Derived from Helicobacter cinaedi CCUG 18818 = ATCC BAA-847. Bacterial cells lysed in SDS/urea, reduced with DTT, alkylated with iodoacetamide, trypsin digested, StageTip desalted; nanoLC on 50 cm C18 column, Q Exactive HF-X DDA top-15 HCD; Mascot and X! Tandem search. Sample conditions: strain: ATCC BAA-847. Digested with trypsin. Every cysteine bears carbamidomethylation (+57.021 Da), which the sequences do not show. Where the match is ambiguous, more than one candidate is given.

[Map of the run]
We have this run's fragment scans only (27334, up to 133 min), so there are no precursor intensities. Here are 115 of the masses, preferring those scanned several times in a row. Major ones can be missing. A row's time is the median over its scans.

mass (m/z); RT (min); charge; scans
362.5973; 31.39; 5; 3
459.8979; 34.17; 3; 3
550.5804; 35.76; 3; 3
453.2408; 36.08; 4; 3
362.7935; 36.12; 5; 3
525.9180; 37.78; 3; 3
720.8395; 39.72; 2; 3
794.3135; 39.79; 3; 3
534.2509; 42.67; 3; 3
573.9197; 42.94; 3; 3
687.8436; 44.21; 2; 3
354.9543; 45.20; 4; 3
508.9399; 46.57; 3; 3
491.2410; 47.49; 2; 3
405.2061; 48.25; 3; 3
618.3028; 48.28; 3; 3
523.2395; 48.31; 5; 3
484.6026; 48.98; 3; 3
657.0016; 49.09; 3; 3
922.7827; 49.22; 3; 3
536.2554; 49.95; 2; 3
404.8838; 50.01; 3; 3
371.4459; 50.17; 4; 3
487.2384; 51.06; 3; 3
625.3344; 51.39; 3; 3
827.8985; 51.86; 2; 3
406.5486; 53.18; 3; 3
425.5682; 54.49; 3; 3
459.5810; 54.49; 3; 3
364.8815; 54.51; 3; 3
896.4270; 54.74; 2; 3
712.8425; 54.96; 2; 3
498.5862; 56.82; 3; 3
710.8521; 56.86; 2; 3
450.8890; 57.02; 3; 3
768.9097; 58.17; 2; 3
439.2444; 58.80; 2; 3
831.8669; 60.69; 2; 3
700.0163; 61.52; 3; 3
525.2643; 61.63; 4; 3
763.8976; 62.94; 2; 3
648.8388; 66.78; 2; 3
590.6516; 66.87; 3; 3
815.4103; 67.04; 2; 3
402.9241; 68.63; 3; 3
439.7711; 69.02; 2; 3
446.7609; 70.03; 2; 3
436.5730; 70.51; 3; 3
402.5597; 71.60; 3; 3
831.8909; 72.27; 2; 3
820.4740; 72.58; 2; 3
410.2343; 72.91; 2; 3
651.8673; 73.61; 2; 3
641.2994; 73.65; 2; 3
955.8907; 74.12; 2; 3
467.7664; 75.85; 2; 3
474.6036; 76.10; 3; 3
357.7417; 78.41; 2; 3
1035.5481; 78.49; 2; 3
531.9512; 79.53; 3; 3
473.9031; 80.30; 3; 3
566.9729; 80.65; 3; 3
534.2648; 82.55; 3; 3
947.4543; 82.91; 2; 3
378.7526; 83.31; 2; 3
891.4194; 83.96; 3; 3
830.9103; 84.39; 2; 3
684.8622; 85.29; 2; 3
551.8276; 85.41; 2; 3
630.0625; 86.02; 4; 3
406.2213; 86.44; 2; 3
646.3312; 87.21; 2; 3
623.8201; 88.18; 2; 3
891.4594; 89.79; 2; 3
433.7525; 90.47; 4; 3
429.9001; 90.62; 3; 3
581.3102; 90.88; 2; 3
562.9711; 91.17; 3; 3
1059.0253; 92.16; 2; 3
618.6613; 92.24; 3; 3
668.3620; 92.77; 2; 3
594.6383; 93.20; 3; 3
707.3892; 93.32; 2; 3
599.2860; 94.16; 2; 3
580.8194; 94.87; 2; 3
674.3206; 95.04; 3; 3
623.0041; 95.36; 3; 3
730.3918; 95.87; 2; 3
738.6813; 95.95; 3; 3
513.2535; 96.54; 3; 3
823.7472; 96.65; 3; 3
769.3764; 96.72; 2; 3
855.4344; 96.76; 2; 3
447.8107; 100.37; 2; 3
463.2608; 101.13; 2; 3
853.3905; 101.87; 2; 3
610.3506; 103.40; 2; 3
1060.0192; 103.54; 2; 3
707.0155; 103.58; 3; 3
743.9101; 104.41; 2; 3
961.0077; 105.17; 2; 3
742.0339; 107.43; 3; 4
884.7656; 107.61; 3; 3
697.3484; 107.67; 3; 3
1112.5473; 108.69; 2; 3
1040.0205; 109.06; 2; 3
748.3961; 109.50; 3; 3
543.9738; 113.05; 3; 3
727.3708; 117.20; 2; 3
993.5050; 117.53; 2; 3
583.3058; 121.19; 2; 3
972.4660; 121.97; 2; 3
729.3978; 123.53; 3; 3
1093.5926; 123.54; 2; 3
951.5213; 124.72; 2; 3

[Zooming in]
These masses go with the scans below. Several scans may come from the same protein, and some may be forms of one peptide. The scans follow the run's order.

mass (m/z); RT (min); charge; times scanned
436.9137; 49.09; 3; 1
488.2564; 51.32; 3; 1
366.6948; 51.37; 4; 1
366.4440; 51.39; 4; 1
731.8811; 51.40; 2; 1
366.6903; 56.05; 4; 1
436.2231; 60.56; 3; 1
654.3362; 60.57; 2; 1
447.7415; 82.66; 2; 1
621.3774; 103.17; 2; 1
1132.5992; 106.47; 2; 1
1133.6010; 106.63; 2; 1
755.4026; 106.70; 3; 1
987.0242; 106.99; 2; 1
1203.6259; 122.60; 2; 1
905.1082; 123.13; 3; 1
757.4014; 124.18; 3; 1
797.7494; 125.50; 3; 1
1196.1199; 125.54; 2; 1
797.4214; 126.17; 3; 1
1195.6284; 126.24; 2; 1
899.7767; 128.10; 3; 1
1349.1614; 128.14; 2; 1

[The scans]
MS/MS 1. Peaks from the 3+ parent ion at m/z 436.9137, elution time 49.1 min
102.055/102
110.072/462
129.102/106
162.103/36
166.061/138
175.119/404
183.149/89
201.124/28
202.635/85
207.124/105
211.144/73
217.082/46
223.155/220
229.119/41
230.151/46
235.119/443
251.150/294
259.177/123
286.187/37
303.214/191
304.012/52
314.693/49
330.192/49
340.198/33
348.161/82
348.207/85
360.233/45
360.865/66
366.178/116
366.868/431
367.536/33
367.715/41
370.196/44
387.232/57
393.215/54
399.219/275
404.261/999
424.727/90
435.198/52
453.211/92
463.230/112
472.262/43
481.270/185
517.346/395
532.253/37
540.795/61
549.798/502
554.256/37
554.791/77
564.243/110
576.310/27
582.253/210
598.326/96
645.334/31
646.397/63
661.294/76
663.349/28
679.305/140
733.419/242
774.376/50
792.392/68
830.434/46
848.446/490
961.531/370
Assignments:
mz,ion
175.119,y1 +R
303.214,y2 +K
404.261,y3 +T
202.635,y3^2+
517.346,y4 +I
259.177,y4^2+
733.419,y6 +SE
848.446,y7 +D
424.727,y7^2+
961.531,y8 +L
481.270,y8^2+
549.798,y9^2+ +H
366.868,y9^3+
598.326,y10^2+ +P
399.219,y10^3+
211.144,b2 +LP
576.310,b5 +HLD
663.349,b6 +S
792.392,b7 +E
286.187,y2-NH3
387.232,y3-NH3
314.693,y5-H2O^2+
830.434,y7-H2O
472.262,y8-H2O^2+
540.795,y9-H2O^2+
330.192,b3-H2O
645.334,b6-H2O
774.376,b7-H2O
183.149,a2
201.124,int. LD-CO
207.124,int. PH-CO
217.082,int. SE
223.155,int. HL-CO
229.119,int. LD
230.151,int. TK
235.119,int. PH
251.150,int. HL
366.178,int. HLD
453.211,int. HLDS
463.230,int. PHLD
679.305,int. PHLDSE
102.055,imm E
110.072,imm H
Shortlist:
- LPHLDSEITKR (prob. 99%)

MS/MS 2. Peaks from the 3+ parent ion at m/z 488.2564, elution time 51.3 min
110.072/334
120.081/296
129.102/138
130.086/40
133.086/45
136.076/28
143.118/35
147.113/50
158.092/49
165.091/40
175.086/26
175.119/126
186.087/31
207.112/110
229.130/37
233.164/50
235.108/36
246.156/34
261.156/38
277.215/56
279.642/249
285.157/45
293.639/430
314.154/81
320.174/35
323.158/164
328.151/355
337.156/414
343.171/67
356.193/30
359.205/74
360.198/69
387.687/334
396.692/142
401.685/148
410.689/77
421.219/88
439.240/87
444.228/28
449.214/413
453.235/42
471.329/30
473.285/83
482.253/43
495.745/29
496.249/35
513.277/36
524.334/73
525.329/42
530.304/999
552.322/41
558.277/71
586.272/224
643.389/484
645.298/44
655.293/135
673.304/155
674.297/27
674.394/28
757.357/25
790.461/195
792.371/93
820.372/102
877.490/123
Assignments:
mz,ion
175.119,y1 +R
246.156,y2 +A
360.198,y3 +N
473.285,y4 +L
530.304,y5 +G
643.389,y6 +I
790.461,y7 +F
877.490,y8 +S
320.174,b2 +RY
449.214,b3 +E
586.272,b4 +H
293.639,b4^2+
673.304,b5 +S
337.156,b5^2+
820.372,b6 +F
410.689,b6^2+
495.745,b8^2+ +IG
158.092,y1-NH3
229.130,y2-NH3
343.171,y3-NH3
513.277,y5-NH3
655.293,b5-H2O
328.151,b5-H2O^2+
401.685,b6-H2O^2+
421.219,a3
558.277,a4
482.253,prec-H2O^3+
186.087,int. NA
207.112,int. SF-CO
235.108,int. SF
285.157,int. GLN
356.193,int. GLNA
110.072,imm H
120.081,imm F
136.076,imm Y
496.249,b8^2+ 13C
Shortlist:
- RYEHSFIGLNAR (prob. 99%)

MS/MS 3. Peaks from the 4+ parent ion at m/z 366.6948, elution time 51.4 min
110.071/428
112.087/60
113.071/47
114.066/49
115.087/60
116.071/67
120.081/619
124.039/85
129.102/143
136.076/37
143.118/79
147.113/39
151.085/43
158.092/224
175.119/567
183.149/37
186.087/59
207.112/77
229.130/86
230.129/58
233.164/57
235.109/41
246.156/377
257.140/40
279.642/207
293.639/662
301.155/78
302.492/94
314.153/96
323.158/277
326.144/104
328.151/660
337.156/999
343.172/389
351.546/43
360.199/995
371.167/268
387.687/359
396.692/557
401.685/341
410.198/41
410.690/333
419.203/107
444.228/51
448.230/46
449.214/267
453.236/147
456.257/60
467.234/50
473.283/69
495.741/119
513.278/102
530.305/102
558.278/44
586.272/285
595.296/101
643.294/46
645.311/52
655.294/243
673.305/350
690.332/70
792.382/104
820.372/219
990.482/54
Assignments:
mz,ion
175.119,y1 +R
246.156,y2 +A
360.199,y3 +N
473.283,y4 +L
530.305,y5 +G
449.214,b3 +RYE
586.272,b4 +H
293.639,b4^2+
673.305,b5 +S
337.156,b5^2+
820.372,b6 +F
410.690,b6^2+
467.234,b7^2+ +I
990.482,b8 +G
495.741,b8^2+
158.092,y1-NH3
229.130,y2-NH3
343.172,y3-NH3
456.257,y4-NH3
513.278,y5-NH3
257.140,y5-NH3^2+
645.311,y11-NH3^2+
655.294,b5-H2O
328.151,b5-H2O^2+
401.685,b6-H2O^2+
558.278,a4
792.382,a6
186.087,int. NA
207.112,int. SF-CO
235.109,int. SF
110.071,imm H
112.087,imm R-NH3
120.081,imm F
136.076,imm Y
Shortlist:
- RYEHSFIGLNAR with an M+1 precursor (prob. 99%)

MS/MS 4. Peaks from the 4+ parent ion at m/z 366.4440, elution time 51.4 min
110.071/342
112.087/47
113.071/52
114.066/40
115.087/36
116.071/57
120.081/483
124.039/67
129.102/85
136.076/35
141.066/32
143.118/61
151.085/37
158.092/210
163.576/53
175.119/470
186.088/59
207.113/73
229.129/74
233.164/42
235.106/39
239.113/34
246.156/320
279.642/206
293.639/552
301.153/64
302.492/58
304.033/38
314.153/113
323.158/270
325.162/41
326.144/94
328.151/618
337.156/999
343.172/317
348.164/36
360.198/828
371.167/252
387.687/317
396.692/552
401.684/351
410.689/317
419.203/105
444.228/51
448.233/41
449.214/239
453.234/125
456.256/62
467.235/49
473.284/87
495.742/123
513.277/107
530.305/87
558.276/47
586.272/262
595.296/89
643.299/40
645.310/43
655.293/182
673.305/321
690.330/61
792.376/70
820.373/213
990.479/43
Same neutral mass as scan 2, at another charge and at about the same time. Recurring here: scan 2's b6, b6^2+, b8^2+, y1, y2, y3, y4 and y5.
Assignments:
mz,ion
175.119,y1 +R
246.156,y2 +A
360.198,y3 +N
473.284,y4 +L
530.305,y5 +G
449.214,b3 +RYE
586.272,b4 +H
293.639,b4^2+
673.305,b5 +S
337.156,b5^2+
820.373,b6 +F
410.689,b6^2+
467.235,b7^2+ +I
990.479,b8 +G
495.742,b8^2+
158.092,y1-NH3
229.129,y2-NH3
343.172,y3-NH3
456.256,y4-NH3
513.277,y5-NH3
645.310,y11-NH3^2+
655.293,b5-H2O
328.151,b5-H2O^2+
401.684,b6-H2O^2+
558.276,a4
792.376,a6
186.088,int. NA
207.113,int. SF-CO
235.106,int. SF
110.071,imm H
112.087,imm R-NH3
120.081,imm F
136.076,imm Y
Shortlist:
- RYEHSFIGLNAR (prob. 99%)

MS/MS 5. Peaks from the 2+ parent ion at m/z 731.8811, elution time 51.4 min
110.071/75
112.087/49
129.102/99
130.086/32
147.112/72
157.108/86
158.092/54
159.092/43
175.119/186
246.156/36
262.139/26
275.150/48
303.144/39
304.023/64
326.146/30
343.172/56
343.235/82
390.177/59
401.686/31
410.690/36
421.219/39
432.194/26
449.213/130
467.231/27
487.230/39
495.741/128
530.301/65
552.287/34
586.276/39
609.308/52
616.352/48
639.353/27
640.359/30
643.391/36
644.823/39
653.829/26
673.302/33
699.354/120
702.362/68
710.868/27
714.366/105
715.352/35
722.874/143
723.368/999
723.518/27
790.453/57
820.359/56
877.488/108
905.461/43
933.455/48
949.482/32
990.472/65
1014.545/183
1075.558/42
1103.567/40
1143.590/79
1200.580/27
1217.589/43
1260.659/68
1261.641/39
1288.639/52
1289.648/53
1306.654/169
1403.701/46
Same neutral mass as scan 2, in a different charge state and at about the same time. Shared peaks include that scan's b6^2+, b8^2+, y1, y2, y5, y6, y7 and y8.
Assignments:
mz,ion
175.119,y1 +R
246.156,y2 +A
530.301,y5 +GLN
643.391,y6 +I
790.453,y7 +F
877.488,y8 +S
1014.545,y9 +H
1143.590,y10 +E
1306.654,y11 +Y
653.829,y11^2+
449.213,b3 +RYE
586.276,b4 +H
673.302,b5 +S
410.690,b6^2+ +F
933.455,b7 +I
467.231,b7^2+
990.472,b8 +G
495.741,b8^2+
1103.567,b9 +L
552.287,b9^2+
1217.589,b10 +N
609.308,b10^2+
1288.639,b11 +A
644.823,b11^2+
157.108,y1-H2O
158.092,y1-NH3
343.172,y3-NH3
303.144,b2-NH3
401.686,b6-H2O^2+
487.230,b8-NH3^2+
1200.580,b10-NH3
421.219,a3
905.461,a7
722.874,prec-H2O^2+
723.368,prec-NH3^2+
110.071,imm H
112.087,imm R-NH3
1289.648,b11 13C
Shortlist:
- RYEHSFIGLNAR (prob. 99%)

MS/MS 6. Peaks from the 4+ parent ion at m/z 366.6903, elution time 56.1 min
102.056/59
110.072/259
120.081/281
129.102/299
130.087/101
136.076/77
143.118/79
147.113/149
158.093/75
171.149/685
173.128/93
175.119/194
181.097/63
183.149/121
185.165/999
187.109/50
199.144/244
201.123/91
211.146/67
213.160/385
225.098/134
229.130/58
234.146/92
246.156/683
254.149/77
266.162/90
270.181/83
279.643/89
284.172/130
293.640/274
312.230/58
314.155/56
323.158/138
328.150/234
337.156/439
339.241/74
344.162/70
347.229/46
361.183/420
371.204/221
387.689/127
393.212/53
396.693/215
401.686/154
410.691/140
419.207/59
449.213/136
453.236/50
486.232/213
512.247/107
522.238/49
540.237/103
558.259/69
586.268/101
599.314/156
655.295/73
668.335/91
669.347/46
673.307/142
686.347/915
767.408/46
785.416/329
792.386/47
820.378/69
Against scan 5, the neutral mass is about 0.98 Da heavier. Recurring here: that scan's b3, b4, b5, b6^2+, y1 and y2.
Assignments:
mz,ion
175.119,y1 +R
246.156,y2 +A
361.183,y3 +N[+0.9840]
181.097,y3^2+
449.213,b3 +RYE
586.268,b4 +H
293.640,b4^2+
673.307,b5 +S
337.156,b5^2+
820.378,b6 +F
410.691,b6^2+
158.093,y1-NH3
229.130,y2-NH3
344.162,y3-NH3
655.295,b5-H2O
328.150,b5-H2O^2+
401.686,b6-H2O^2+
102.056,imm E
110.072,imm H
120.081,imm F
136.076,imm Y
Shortlist:
- RYEHSFIGLN[+0.9840]AR (prob. 99%)

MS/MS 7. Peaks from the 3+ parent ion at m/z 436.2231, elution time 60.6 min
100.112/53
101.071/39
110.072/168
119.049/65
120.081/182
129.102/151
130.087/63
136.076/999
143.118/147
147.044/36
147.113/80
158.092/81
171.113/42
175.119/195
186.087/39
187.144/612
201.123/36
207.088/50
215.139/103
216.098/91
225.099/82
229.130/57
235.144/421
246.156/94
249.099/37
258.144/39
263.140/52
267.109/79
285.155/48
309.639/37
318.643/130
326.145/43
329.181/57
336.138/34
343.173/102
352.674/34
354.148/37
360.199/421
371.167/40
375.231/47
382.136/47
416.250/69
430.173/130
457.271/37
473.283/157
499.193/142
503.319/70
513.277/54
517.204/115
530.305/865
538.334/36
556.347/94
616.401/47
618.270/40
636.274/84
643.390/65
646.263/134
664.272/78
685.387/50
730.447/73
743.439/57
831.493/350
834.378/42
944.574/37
Against scan 4, the neutral mass is about 156.10 Da lighter. Recurring here: scan 4's y1, y2, y3, y4 and y5. Moved by the same mass: that scan's b4 to 430.173 (b3 here), b5 to 517.204 (b4 here), b6 to 664.272 (b5 here), b8 to 834.378 (b7 here).
Assignments:
mz,ion
175.119,y1 +R
246.156,y2 +A
360.199,y3 +N
473.283,y4 +L
530.305,y5 +G
643.390,y6 +I
430.173,b3 +YEH
517.204,b4 +S
664.272,b5 +F
834.378,b7 +IG
158.092,y1-NH3
229.130,y2-NH3
343.173,y3-NH3
513.277,y5-NH3
499.193,b4-H2O
646.263,b5-H2O
636.274,a5
143.118,int. IG-CO
171.113,int. IG
186.087,int. NA
207.088,int. HS-H2O
225.099,int. HS
249.099,int. EH-H2O
267.109,int. EH
285.155,int. GLN
110.072,imm H
120.081,imm F
136.076,imm Y
Shortlist:
- YEHSFIGLNAR (prob. 99%)
Probably co-isolated: YVTITNIKVEK/3 at m/z 436.59, with y1 147.113, b2 263.140, y4 503.319, y5 616.401, y6 730.447, y7 831.493, y8 944.574

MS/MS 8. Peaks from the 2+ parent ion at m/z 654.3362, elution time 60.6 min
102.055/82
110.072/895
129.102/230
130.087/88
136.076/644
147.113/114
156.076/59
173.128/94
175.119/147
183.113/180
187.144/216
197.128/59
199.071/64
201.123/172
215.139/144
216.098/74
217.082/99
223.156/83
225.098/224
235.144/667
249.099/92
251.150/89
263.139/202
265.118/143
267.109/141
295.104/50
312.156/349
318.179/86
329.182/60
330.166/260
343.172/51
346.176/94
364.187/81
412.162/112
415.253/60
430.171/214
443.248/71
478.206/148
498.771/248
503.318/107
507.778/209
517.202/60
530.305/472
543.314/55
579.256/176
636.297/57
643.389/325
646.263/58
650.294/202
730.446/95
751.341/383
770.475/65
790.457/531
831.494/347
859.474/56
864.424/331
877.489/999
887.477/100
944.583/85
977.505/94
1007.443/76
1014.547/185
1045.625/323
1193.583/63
Assignments:
mz,ion
175.119,y1 +R
530.305,y5
643.389,y6 +I
790.457,y7 +F
877.489,y8 +S
1014.547,y9 +H
507.778,y9^2+
430.171,b3 +YEH
517.202,b4 +S
343.172,y3-NH3
859.474,y8-H2O
498.771,y9-H2O^2+
412.162,b3-H2O
646.263,b5-H2O
265.118,a2
225.098,int. HS
249.099,int. EH-H2O
267.109,int. EH
318.179,int. FIG
102.055,imm E
110.072,imm H
136.076,imm Y
Shortlist:
- YEHSFIGLNAR with an M+1 precursor (prob. 90%)

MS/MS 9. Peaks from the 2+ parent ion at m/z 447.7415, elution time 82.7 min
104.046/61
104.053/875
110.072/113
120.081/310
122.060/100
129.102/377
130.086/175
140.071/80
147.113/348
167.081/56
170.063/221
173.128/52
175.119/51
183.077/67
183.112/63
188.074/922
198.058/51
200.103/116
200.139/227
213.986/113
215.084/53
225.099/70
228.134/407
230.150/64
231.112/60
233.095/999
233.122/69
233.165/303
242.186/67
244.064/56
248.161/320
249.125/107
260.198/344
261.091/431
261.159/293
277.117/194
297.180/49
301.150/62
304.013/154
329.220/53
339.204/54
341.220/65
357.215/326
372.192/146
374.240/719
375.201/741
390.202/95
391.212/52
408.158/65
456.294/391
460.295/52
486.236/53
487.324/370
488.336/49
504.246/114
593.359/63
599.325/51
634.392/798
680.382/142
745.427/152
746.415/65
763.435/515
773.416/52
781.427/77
Assignments:
mz,ion
147.113,y1 +K
260.198,y2 +L
374.240,y3 +N
487.324,y4 +I
634.392,y5 +F
763.435,y6 +E
261.091,b2 +ME
408.158,b3 +F
129.102,y1-H2O
130.086,y1-NH3
242.186,y2-H2O
357.215,y3-NH3
745.427,y6-H2O
746.415,y6-NH3
233.095,a2
200.139,int. IN-CO
228.134,int. IN
233.165,int. FI-CO
249.125,int. EF-CO
261.159,int. FI
277.117,int. EF
341.220,int. INL
372.192,int. EFI-H2O
375.201,int. FIN
390.202,int. EFI
504.246,int. EFIN
104.053,imm M
120.081,imm F
Shortlist:
- MEFINLK (prob. 99%)

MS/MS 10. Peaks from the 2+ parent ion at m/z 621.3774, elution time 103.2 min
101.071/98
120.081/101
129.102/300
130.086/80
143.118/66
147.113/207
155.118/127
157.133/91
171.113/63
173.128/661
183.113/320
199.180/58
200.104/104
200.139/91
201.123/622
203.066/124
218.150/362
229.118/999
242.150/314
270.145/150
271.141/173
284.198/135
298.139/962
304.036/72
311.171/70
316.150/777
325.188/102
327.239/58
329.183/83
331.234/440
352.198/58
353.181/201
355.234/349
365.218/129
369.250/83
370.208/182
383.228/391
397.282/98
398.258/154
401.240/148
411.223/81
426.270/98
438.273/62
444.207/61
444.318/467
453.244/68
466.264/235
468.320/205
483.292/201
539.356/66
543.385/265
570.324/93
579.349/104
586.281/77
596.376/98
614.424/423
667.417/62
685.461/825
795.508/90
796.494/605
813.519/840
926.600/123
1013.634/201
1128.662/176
Assignments:
mz,ion
147.113,y1 +K
218.150,y2 +A
331.234,y3 +L
444.318,y4 +L
543.385,y5 +V
614.424,y6 +A
685.461,y7 +A
813.519,y8 +Q
926.600,y9 +I
1013.634,y10 +S
1128.662,y11 +D
229.118,b2 +LD
316.150,b3 +S
129.102,y1-H2O
130.086,y1-NH3
200.139,y2-H2O
796.494,y8-NH3
298.139,b3-H2O
411.223,b4-H2O
201.123,a2
143.118,int. AV-CO
171.113,int. AV
200.104,int. QA
203.066,int. DS
242.150,int. IQ
271.141,int. QAA
284.198,int. AVL
311.171,int. SIQ-H2O
329.183,int. SIQ
355.234,int. AAVL
370.208,int. QAAV
397.282,int. AVLL
444.207,int. DSIQ
101.071,imm Q
Shortlist:
- LDSIQAAVLLAK (prob. 99%)

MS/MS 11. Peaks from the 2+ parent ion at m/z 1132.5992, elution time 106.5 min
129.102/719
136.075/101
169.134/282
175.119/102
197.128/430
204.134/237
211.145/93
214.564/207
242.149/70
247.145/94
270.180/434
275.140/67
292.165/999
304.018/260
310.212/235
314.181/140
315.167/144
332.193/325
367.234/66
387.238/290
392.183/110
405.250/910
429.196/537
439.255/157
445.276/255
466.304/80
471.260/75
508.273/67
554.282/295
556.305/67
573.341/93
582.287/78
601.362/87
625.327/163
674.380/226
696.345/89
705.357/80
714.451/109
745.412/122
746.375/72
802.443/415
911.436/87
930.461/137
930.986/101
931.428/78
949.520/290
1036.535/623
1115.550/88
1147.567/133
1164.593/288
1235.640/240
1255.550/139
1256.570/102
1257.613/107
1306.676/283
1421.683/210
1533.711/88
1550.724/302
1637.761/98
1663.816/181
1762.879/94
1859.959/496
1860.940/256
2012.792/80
Assignments:
mz,ion
204.134,y2 +GK
332.193,y3 +Q
445.276,y4 +I
573.341,y5 +Q
674.380,y6 +T
745.412,y7 +A
802.443,y8 +G
949.520,y9 +F
1036.535,y10 +S
1164.593,y11 +Q
1235.640,y12 +A
1306.676,y13 +A
1421.683,y14 +D
1550.724,y15 +E
1663.816,y16 +I
1762.879,y17 +V
1859.959,y18 +P
930.461,y18^2+
292.165,b2 +YK
405.250,b3 +I
601.362,b5 +PV
714.451,b6 +I
129.102,y1-H2O
314.181,y3-H2O
315.167,y3-NH3
556.305,y5-NH3
1147.567,y11-NH3
1533.711,y15-NH3
275.140,b2-NH3
387.238,b3-H2O
169.134,int. PV-CO
197.128,int. PV
211.145,int. IP
242.149,int. QI
310.212,int. IPV
429.196,int. IEDA
439.255,int. PVIE
554.282,int. PVIED
136.075,imm Y
Shortlist:
- YKIPVIEDAAQSFGATQIQGK (prob. 99%)

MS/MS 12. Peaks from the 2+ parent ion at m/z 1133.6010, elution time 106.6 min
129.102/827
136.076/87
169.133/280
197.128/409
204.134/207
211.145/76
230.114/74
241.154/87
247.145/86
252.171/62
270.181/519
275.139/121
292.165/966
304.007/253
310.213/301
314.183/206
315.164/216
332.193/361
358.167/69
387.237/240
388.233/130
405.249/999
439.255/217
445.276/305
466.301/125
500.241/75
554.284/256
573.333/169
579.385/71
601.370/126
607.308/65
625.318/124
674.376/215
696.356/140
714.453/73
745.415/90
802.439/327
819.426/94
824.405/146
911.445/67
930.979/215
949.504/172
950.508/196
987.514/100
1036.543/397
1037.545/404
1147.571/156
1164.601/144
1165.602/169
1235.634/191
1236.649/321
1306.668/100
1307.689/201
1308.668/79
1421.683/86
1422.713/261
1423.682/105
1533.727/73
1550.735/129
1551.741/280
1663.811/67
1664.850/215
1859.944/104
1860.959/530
Assignments:
mz,ion
204.134,y2 +GK
332.193,y3 +Q
445.276,y4 +I
573.333,y5 +Q
674.376,y6 +T
745.415,y7 +A
802.439,y8 +G
949.504,y9 +F
1036.543,y10 +S
1164.601,y11 +Q
1235.634,y12 +A
1306.668,y13 +A
1421.683,y14 +D
1550.735,y15 +E
1663.811,y16 +I
1859.944,y18 +PV
292.165,b2 +YK
405.249,b3 +I
601.370,b5 +PV
714.453,b6 +I
129.102,y1-H2O
314.183,y3-H2O
315.164,y3-NH3
1147.571,y11-NH3
1533.727,y15-NH3
275.139,b2-NH3
387.237,b3-H2O
169.133,int. PV-CO
197.128,int. PV
211.145,int. IP
230.114,int. TQ
310.213,int. IPV
439.255,int. PVIE
554.284,int. PVIED
625.318,int. PVIEDA
136.076,imm Y
950.508,y9 13C
1037.545,y10 13C
1165.602,y11 13C
1551.741,y15 13C
1860.959,y18 13C
Shortlist:
- YKIPVIEDAAQSFGATQIQGK with an M+2 precursor (prob. 99%)

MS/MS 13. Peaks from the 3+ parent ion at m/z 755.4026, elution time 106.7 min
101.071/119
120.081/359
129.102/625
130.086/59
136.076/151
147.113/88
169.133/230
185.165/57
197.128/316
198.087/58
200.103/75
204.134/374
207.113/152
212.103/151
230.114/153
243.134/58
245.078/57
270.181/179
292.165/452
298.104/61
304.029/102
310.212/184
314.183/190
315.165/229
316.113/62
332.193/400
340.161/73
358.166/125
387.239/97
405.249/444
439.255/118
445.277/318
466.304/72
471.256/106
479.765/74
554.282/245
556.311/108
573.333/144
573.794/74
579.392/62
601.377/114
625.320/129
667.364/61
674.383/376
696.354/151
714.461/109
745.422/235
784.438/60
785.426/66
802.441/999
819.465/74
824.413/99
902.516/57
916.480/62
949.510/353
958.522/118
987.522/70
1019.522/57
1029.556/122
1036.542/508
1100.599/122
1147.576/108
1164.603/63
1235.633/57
The same neutral mass as scan 11, in a different charge state and at about the same time. Shared peaks include scan 11's y5, y6, y7, y8, y9, y10, y11 and y12.
Assignments:
mz,ion
147.113,y1 +K
204.134,y2 +G
332.193,y3 +Q
445.277,y4 +I
573.333,y5 +Q
674.383,y6 +T
745.422,y7 +A
802.441,y8 +G
949.510,y9 +F
1036.542,y10 +S
1164.603,y11 +Q
1235.633,y12 +A
292.165,b2 +YK
405.249,b3 +I
601.377,b5 +PV
714.461,b6 +I
958.522,b8 +ED
479.765,b8^2+
1029.556,b9 +A
1100.599,b10 +A
129.102,y1-H2O
130.086,y1-NH3
314.183,y3-H2O
315.165,y3-NH3
556.311,y5-NH3
784.438,y8-H2O
1019.522,y10-NH3
1147.576,y11-NH3
573.794,y11-H2O^2+
387.239,b3-H2O
471.256,b8-NH3^2+
169.133,int. PV-CO
197.128,int. PV
200.103,int. AQ
212.103,int. TQ-H2O
230.114,int. TQ
243.134,int. IE
245.078,int. ED
298.104,int. EDA-H2O
310.212,int. IPV
316.113,int. EDA
439.255,int. PVIE
554.282,int. PVIED
625.320,int. PVIEDA
101.071,imm Q
120.081,imm F
136.076,imm Y
Shortlist:
- YKIPVIEDAAQSFGATQIQGK (prob. 99%)

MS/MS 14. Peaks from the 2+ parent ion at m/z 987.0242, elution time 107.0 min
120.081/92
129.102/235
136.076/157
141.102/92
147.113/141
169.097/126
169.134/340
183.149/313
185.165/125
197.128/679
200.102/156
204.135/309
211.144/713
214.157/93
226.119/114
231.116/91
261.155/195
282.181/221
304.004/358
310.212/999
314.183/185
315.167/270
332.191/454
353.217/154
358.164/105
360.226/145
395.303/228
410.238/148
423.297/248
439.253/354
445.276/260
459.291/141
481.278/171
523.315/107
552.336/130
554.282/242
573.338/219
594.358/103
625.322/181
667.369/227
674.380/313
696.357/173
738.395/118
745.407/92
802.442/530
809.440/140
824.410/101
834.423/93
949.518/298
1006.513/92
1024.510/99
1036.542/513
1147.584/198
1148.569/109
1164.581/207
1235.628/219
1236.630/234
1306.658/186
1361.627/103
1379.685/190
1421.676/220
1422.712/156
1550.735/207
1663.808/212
Relative to scan 11, the neutral mass is about 291.15 Da lighter. Recurring here: scan 11's y9, y10, y11, y12, y13, y14, y15 and y16. Shifted by that mass: scan 11's b5 to 310.212 (b3 here), b6 to 423.297 (b4 here).
Assignments:
mz,ion
147.113,y1 +K
204.135,y2 +G
332.191,y3 +Q
445.276,y4 +I
573.338,y5 +Q
674.380,y6 +T
745.407,y7 +A
802.442,y8 +G
949.518,y9 +F
1036.542,y10 +S
1164.581,y11 +Q
1235.628,y12 +A
1306.658,y13 +A
1421.676,y14 +D
1550.735,y15 +E
1663.808,y16 +I
211.144,b2 +IP
310.212,b3 +V
423.297,b4 +I
552.336,b5 +E
667.369,b6 +D
738.395,b7 +A
809.440,b8 +A
129.102,y1-H2O
314.183,y3-H2O
315.167,y3-NH3
1147.584,y11-NH3
1006.513,b10-H2O
183.149,a2
395.303,a4
169.134,int. PV-CO
197.128,int. PV
200.102,int. AQ
439.253,int. PVIE
554.282,int. PVIED
625.322,int. PVIEDA
120.081,imm F
1236.630,y12 13C
Shortlist:
- IPVIEDAAQSFGATQIQGK (prob. 99%)
Probably co-isolated: APLAQIATNAGYDAGVVVNK/2 at m/z 986.53, with b2 169.097, y2 261.155, b3 282.181, b4 353.217, y3 360.226, y4 459.291, b5 481.278, b6 594.358

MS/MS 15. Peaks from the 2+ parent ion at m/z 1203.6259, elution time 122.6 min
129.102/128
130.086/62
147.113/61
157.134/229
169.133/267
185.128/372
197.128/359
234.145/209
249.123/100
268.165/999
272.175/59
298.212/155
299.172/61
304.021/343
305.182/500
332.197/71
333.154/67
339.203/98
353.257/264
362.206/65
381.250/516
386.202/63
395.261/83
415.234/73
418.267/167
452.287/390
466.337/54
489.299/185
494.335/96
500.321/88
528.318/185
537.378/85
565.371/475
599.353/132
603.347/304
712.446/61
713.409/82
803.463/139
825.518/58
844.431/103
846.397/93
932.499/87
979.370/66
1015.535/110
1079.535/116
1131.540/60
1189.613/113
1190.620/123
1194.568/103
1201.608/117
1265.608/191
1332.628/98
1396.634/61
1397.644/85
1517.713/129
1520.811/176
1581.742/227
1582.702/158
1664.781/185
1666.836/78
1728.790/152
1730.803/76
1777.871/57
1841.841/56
Assignments:
mz,ion
147.113,y1 +K
234.145,y2 +S
305.182,y3 +A
418.267,y4 +I
489.299,y5 +A
603.347,y6 +N
803.463,y8 +SI
932.499,y9 +E
1079.535,y10 +M[+15.9949]
1194.568,y11 +D
1265.608,y12 +A
1396.634,y13 +M
1581.742,y15 +GQ
1728.790,y16 +F
1841.841,y17 +I
185.128,b2 +AI
298.212,b3 +I
395.261,b4 +P
494.335,b5 +V
565.371,b6 +A
825.518,b8 +IF
129.102,y1-H2O
130.086,y1-NH3
1015.535,y10-CH4SO
1201.608,y12-CH4SO
1777.871,y17-CH4SO
157.134,a2
466.337,a5
537.378,a6
268.165,int. PVA
299.172,int. INA
332.197,int. AIF
333.154,int. FGQ
381.250,int. IPVA
386.202,int. SINA
528.318,int. PVAIF
1397.644,y13 13C
Shortlist:
- AIIPVAIFGQMADM[+15.9949]ESINAIASK (prob. 99%)

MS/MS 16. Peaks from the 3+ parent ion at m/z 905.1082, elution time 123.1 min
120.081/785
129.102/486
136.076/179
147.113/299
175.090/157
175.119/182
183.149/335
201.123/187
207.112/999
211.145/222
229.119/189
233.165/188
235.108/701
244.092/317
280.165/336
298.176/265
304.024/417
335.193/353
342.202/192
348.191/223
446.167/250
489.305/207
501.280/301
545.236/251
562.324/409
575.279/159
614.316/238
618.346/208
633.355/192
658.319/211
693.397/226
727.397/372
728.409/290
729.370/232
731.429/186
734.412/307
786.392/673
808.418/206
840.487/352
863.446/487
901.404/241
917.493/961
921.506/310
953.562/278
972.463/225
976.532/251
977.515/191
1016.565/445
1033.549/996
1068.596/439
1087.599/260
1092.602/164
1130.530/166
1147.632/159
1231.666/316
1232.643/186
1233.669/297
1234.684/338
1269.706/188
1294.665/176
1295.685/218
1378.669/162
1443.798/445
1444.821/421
Assignments:
mz,ion
147.113,y1 +K
489.305,y5
618.346,y6 +E
731.429,y7 +L
917.493,y9 +GE
1016.565,y10 +V
1087.599,y11 +A
1231.666,y13 +GS
1378.669,y14 +M[+15.9949]
446.167,b4
545.236,b5 +V
658.319,b6 +L
129.102,y1-H2O
201.123,y2-NH3
175.090,a2
120.081,imm F
Shortlist:
- AMQDVLDSSQFIM[+15.9949]GSAVGELESALAK (prob. 90%)
Probably co-isolated: GDVKDVLLLDVTPLSLGIETAGGISTK/3 at m/z 904.51, with y3 335.193, b6 614.316, y7 633.355, b7 727.397, b8 840.487, y9 863.446, b9 953.562, y10 976.532, y11 1033.549, b10 1068.596, y13 1233.669, y15 1443.798

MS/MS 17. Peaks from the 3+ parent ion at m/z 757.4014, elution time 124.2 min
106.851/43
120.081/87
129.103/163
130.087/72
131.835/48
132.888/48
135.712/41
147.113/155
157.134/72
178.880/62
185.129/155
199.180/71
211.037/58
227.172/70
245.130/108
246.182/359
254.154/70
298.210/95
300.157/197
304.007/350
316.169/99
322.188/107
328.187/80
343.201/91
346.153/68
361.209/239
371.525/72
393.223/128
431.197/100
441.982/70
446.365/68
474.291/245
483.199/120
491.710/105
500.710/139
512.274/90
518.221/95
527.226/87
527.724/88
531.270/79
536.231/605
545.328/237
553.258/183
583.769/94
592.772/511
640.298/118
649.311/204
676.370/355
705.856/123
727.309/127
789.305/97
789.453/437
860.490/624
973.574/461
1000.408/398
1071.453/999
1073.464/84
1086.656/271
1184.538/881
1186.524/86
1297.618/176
Assignments:
mz,ion
147.113,y1 +K
246.182,y2 +V
361.209,y3 +D
474.291,y4 +L
545.328,y5 +A
676.370,y6 +M
789.453,y7 +L
860.490,y8 +A
973.574,y9 +L
1086.656,y10 +I
322.188,b3 +HAI
393.223,b4 +A
553.258,b5 +C
1000.408,b10
500.710,b10^2+
1071.453,b11 +A
536.231,b11^2+
1184.538,b12 +L
592.772,b12^2+
1297.618,b13 +I
649.311,b13^2+
705.856,b14^2+ +L
129.103,y1-H2O
130.087,y1-NH3
343.201,y3-H2O
491.710,b10-H2O^2+
527.226,b11-H2O^2+
583.769,b12-H2O^2+
157.134,int. AI-CO
185.129,int. AI
245.130,int. LM
298.210,int. ALI
300.157,int. DAL
316.169,int. ALM
328.187,int. LDV
431.197,int. MALD
527.724,b11-H2O^2+ 13C
Shortlist:
- HAIACSSGTDALILALMALDVK (prob. 99%)

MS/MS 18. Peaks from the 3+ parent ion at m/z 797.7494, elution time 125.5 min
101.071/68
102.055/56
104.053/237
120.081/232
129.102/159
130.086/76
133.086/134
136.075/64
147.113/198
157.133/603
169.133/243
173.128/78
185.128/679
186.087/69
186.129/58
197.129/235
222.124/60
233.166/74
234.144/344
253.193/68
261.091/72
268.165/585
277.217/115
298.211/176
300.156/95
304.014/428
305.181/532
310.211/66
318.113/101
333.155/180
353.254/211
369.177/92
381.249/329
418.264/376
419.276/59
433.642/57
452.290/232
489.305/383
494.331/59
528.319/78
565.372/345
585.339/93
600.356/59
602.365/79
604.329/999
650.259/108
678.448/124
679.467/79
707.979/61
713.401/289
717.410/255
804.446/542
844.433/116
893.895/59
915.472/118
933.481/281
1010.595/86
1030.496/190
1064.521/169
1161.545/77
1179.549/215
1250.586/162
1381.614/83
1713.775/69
Relative to scan 15, this peptide measures about 15.01 Da lighter. Shared peaks include that scan's b3, b5, b6, y1, y2, y3, y4 and y5. Moved by the same mass: scan 15's y10 to 1064.521, y11 to 1179.549, y12 to 1250.586, y13 to 1381.614, y16 to 1713.775.
Assignments:
mz,ion
147.113,y1 +K
234.144,y2 +S
305.181,y3 +A
418.264,y4 +I
489.305,y5 +A
604.329,y6 +N[+0.9840]
717.410,y7 +I
804.446,y8 +S
933.481,y9 +E
1064.521,y10 +M
1179.549,y11 +D
1250.586,y12 +A
1381.614,y13 +M
1713.775,y16 +FGQ
185.128,b2 +AI
298.211,b3 +I
494.331,b5 +PV
565.372,b6 +A
678.448,b7 +I
1010.595,b10 +FGQ
129.102,y1-H2O
130.086,y1-NH3
915.472,y9-H2O
1161.545,y11-H2O
157.133,a2
169.133,int. PV-CO
186.087,int. GQ
197.129,int. PV
261.091,int. ME
268.165,int. PVA
300.156,int. IN[+0.9840]A
310.211,int. IPV
318.113,int. MAD
333.155,int. FGQ
381.249,int. IPVA
528.319,int. PVAIF
585.339,int. PVAIFG
101.071,imm Q
102.055,imm E
104.053,imm M
120.081,imm F
186.129,b2 13C
Shortlist:
- AIIPVAIFGQMADMESIN[+0.9840]AIASK (prob. 99%)

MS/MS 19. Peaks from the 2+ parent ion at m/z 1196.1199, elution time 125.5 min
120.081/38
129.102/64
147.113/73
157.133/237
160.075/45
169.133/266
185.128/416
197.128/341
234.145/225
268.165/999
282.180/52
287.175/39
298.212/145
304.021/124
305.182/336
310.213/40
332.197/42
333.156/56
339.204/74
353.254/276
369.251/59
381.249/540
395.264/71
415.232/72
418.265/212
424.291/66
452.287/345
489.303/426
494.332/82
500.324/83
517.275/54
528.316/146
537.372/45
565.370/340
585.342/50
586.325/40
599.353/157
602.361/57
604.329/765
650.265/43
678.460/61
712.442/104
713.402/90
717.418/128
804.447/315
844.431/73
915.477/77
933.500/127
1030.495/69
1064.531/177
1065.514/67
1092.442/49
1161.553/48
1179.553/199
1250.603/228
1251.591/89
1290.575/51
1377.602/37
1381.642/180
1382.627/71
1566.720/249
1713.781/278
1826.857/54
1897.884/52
The same neutral mass as scan 18, at another charge and at about the same time. Recurring here: that scan's y7, y8, y9, y10, y11, y12, y13 and y16.
Assignments:
mz,ion
147.113,y1 +K
234.145,y2 +S
305.182,y3 +A
418.265,y4 +I
489.303,y5 +A
604.329,y6 +N[+0.9840]
717.418,y7 +I
804.447,y8 +S
933.500,y9 +E
1064.531,y10 +M
1179.553,y11 +D
1250.603,y12 +A
1381.642,y13 +M
1566.720,y15 +GQ
1713.781,y16 +F
1826.857,y17 +I
1897.884,y18 +A
185.128,b2 +AI
298.212,b3 +I
395.264,b4 +P
494.332,b5 +V
565.370,b6 +A
678.460,b7 +I
129.102,y1-H2O
287.175,y3-H2O
586.325,y6-H2O
915.477,y9-H2O
1161.553,y11-H2O
157.133,a2
537.372,a6
169.133,int. PV-CO
197.128,int. PV
268.165,int. PVA
310.213,int. IPV
332.197,int. AIF
333.156,int. FGQ
381.249,int. IPVA
528.316,int. PVAIF
585.342,int. PVAIFG
120.081,imm F
Shortlist:
- AIIPVAIFGQMADMESIN[+0.9840]AIASK (prob. 99%)

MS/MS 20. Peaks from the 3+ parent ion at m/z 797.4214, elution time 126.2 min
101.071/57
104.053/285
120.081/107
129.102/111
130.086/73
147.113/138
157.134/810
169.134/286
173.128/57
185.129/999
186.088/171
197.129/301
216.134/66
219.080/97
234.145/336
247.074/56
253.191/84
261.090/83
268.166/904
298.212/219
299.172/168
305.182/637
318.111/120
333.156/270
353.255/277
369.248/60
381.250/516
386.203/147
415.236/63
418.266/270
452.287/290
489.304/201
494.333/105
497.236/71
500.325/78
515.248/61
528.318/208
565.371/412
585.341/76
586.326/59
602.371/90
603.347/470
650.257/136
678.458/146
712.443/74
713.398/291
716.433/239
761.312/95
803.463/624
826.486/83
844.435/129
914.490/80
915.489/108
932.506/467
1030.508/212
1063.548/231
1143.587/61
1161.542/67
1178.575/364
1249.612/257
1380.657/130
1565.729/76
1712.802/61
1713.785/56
Against scan 19, this peptide measures about 0.98 Da lighter. Shared peaks include scan 19's b5, b6, b7, y1, y2, y3, y4 and y5. Shifted by that mass: that scan's y6 to 603.347, y7 to 716.433, y8 to 803.463, y9 to 932.506, y10 to 1063.548.
Assignments:
mz,ion
147.113,y1 +K
234.145,y2 +S
305.182,y3 +A
418.266,y4 +I
489.304,y5 +A
603.347,y6 +N
716.433,y7 +I
803.463,y8 +S
932.506,y9 +E
1063.548,y10 +M
1178.575,y11 +D
1249.612,y12 +A
1380.657,y13 +M
1565.729,y15 +GQ
1712.802,y16 +F
185.129,b2 +AI
298.212,b3 +I
494.333,b5 +PV
565.371,b6 +A
678.458,b7 +I
129.102,y1-H2O
130.086,y1-NH3
216.134,y2-H2O
585.341,y6-H2O
586.326,y6-NH3
914.490,y9-H2O
1161.542,y11-NH3
157.134,a2
169.134,int. PV-CO
186.088,int. GQ
197.129,int. PV
219.080,int. DM-CO
247.074,int. DM
261.090,int. ME
268.166,int. PVA
299.172,int. INA
318.111,int. MAD
333.156,int. FGQ
381.250,int. IPVA
386.203,int. SINA
528.318,int. PVAIF
101.071,imm Q
104.053,imm M
120.081,imm F
Shortlist:
- AIIPVAIFGQMADMESINAIASK (prob. 99%)

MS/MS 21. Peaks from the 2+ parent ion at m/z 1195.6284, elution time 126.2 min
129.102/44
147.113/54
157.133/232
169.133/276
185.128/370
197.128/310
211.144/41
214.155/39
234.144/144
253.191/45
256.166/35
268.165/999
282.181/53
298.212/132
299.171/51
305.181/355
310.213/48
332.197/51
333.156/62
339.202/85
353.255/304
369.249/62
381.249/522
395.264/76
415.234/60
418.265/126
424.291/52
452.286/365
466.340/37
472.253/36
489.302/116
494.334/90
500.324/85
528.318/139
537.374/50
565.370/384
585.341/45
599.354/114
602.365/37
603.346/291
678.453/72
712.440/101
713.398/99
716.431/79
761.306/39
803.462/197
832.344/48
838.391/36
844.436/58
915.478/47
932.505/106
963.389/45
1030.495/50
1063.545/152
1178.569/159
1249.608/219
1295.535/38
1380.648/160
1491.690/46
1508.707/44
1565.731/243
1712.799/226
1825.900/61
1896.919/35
Same neutral mass as scan 20, at another charge and at about the same time. Shared peaks include that scan's y8, y9, y10, y11, y12, y13, y15 and y16.
Assignments:
mz,ion
147.113,y1 +K
234.144,y2 +S
305.181,y3 +A
418.265,y4 +I
489.302,y5 +A
603.346,y6 +N
716.431,y7 +I
803.462,y8 +S
932.505,y9 +E
1063.545,y10 +M
1178.569,y11 +D
1249.608,y12 +A
1380.648,y13 +M
1508.707,y14 +Q
1565.731,y15 +G
1712.799,y16 +F
1896.919,y18 +AI
185.128,b2 +AI
298.212,b3 +I
395.264,b4 +P
494.334,b5 +V
565.370,b6 +A
678.453,b7 +I
129.102,y1-H2O
585.341,y6-H2O
915.478,y9-NH3
1491.690,y14-NH3
157.133,a2
466.340,a5
537.374,a6
169.133,int. PV-CO
197.128,int. PV
211.144,int. IP
256.166,int. AIA
268.165,int. PVA
299.171,int. INA
310.213,int. IPV
332.197,int. AIF
333.156,int. FGQ
381.249,int. IPVA
528.318,int. PVAIF
Shortlist:
- AIIPVAIFGQMADMESINAIASK (prob. 99%)

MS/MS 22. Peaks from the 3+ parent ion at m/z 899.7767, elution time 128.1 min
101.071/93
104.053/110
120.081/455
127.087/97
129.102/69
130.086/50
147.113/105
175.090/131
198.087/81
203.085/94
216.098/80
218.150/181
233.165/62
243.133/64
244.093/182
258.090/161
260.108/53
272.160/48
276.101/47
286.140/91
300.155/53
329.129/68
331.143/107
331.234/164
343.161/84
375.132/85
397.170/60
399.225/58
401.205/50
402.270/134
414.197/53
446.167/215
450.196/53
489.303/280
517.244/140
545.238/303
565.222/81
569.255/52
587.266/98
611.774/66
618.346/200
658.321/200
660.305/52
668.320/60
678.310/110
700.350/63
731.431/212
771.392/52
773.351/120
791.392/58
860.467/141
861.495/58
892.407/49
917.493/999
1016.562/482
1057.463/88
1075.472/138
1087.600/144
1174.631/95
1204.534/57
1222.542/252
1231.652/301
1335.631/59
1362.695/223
Relative to scan 16, the neutral mass is about 15.99 Da lighter. The peaks in common include scan 16's y1, y5, y6, y7, y9, y10, y11 and y13. Moved by the same mass: that scan's y14 to 1362.695.
Assignments:
mz,ion
147.113,y1 +K
218.150,y2 +A
331.234,y3 +L
402.270,y4 +A
489.303,y5 +S
618.346,y6 +E
731.431,y7 +L
860.467,y8 +E
917.493,y9 +G
1016.562,y10 +V
1087.600,y11 +A
1174.631,y12 +S
1231.652,y13 +G
1362.695,y14 +M
203.085,b2 +AM
331.143,b3 +Q
446.167,b4 +D
545.238,b5 +V
658.321,b6 +L
773.351,b7 +D
1075.472,b10 +SSQ
1222.542,b11 +F
1335.631,b12 +I
129.102,y1-H2O
130.086,y1-NH3
1057.463,b10-H2O
1204.534,b11-H2O
175.090,a2
517.244,a5
198.087,int. SQ-H2O
216.098,int. SQ
243.133,int. EL
244.093,int. QD
258.090,int. MGS-H2O
260.108,int. MQ
272.160,int. SAL
276.101,int. MGS
286.140,int. VGE
300.155,int. GEL
343.161,int. QDV
375.132,int. MQD
399.225,int. VGEL
401.205,int. LESA
450.196,int. SSQF
101.071,imm Q
104.053,imm M
120.081,imm F
Shortlist:
- AMQDVLDSSQFIMGSAVGELESALAK (prob. 99%)

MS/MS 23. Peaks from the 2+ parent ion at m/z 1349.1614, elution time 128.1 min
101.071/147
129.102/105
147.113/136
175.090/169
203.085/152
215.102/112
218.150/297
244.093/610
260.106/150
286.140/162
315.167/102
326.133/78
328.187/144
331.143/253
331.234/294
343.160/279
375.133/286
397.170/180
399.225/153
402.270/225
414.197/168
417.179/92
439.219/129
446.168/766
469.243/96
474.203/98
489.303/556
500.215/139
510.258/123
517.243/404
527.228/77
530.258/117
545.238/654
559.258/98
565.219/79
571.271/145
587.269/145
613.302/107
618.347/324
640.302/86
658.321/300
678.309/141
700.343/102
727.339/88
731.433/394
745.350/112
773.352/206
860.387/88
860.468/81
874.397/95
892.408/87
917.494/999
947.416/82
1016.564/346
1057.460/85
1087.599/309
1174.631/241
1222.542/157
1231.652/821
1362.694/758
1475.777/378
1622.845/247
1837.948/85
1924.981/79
Same neutral mass as scan 22, in a different charge state and at about the same time. Recurring here: that scan's y7, y8, y9, y10, y11, y12, y13 and y14.
Assignments:
mz,ion
147.113,y1 +K
218.150,y2 +A
331.234,y3 +L
402.270,y4 +A
489.303,y5 +S
618.347,y6 +E
731.433,y7 +L
860.468,y8 +E
917.494,y9 +G
1016.564,y10 +V
1087.599,y11 +A
1174.631,y12 +S
1231.652,y13 +G
1362.694,y14 +M
1475.777,y15 +I
1622.845,y16 +F
1837.948,y18 +SQ
1924.981,y19 +S
203.085,b2 +AM
331.143,b3 +Q
446.168,b4 +D
545.238,b5 +V
658.321,b6 +L
773.352,b7 +D
860.387,b8 +S
947.416,b9 +S
1222.542,b11 +QF
129.102,y1-H2O
527.228,b5-H2O
1057.460,b10-H2O
175.090,a2
517.243,a5
745.350,a7
215.102,int. DV
244.093,int. QD
260.106,int. MQ
286.140,int. VGE
315.167,int. GSAV
328.187,int. DVL
343.160,int. QDV
375.133,int. MQD
399.225,int. VGEL
474.203,int. MQDV
101.071,imm Q
Shortlist:
- AMQDVLDSSQFIMGSAVGELESALAK (prob. 99%)

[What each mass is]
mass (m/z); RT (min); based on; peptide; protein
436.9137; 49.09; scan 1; LPHLDSEITKR; wlaK
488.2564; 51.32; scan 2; RYEHSFIGLNAR; wlaK
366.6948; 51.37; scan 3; RYEHSFIGLNAR with an M+1 precursor; wlaK
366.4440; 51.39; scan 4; RYEHSFIGLNAR; wlaK
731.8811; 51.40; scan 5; RYEHSFIGLNAR; wlaK
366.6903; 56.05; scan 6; RYEHSFIGLN[+0.9840]AR; wlaK
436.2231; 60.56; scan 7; YEHSFIGLNAR; wlaK
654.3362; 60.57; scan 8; YEHSFIGLNAR with an M+1 precursor; wlaK
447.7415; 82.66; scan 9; MEFINLK; wlaK
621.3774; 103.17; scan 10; LDSIQAAVLLAK; wlaK
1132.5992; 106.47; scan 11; YKIPVIEDAAQSFGATQIQGK; wlaK
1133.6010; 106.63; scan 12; YKIPVIEDAAQSFGATQIQGK with an M+2 precursor; wlaK
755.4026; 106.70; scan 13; YKIPVIEDAAQSFGATQIQGK; wlaK
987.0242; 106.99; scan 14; IPVIEDAAQSFGATQIQGK; wlaK
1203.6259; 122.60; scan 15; AIIPVAIFGQMADM[+15.9949]ESINAIASK; wlaK
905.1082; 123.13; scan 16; AMQDVLDSSQFIM[+15.9949]GSAVGELESALAK; wlaK
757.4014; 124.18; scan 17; HAIACSSGTDALILALMALDVK; wlaK
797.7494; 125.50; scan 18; AIIPVAIFGQMADMESIN[+0.9840]AIASK; wlaK
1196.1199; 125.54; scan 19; AIIPVAIFGQMADMESIN[+0.9840]AIASK; wlaK
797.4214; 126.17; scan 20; AIIPVAIFGQMADMESINAIASK; wlaK
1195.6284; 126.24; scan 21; AIIPVAIFGQMADMESINAIASK; wlaK
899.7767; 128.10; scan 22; AMQDVLDSSQFIMGSAVGELESALAK; wlaK
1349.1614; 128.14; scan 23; AMQDVLDSSQFIMGSAVGELESALAK; wlaK

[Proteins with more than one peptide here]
- Scans 1, 2, 3, 4, 5, 6, 7, 8, 9, 10, 11, 12, 13, 14, 15, 16, 17, 18, 19, 20, 21, 22 and 23: 10 peptides of Aminotransferase (wlaK, A0AAI8MKR7). These scans cover residues 1-7, 20-45, 51-72, 125-168 and 221-255 of its 364 residues.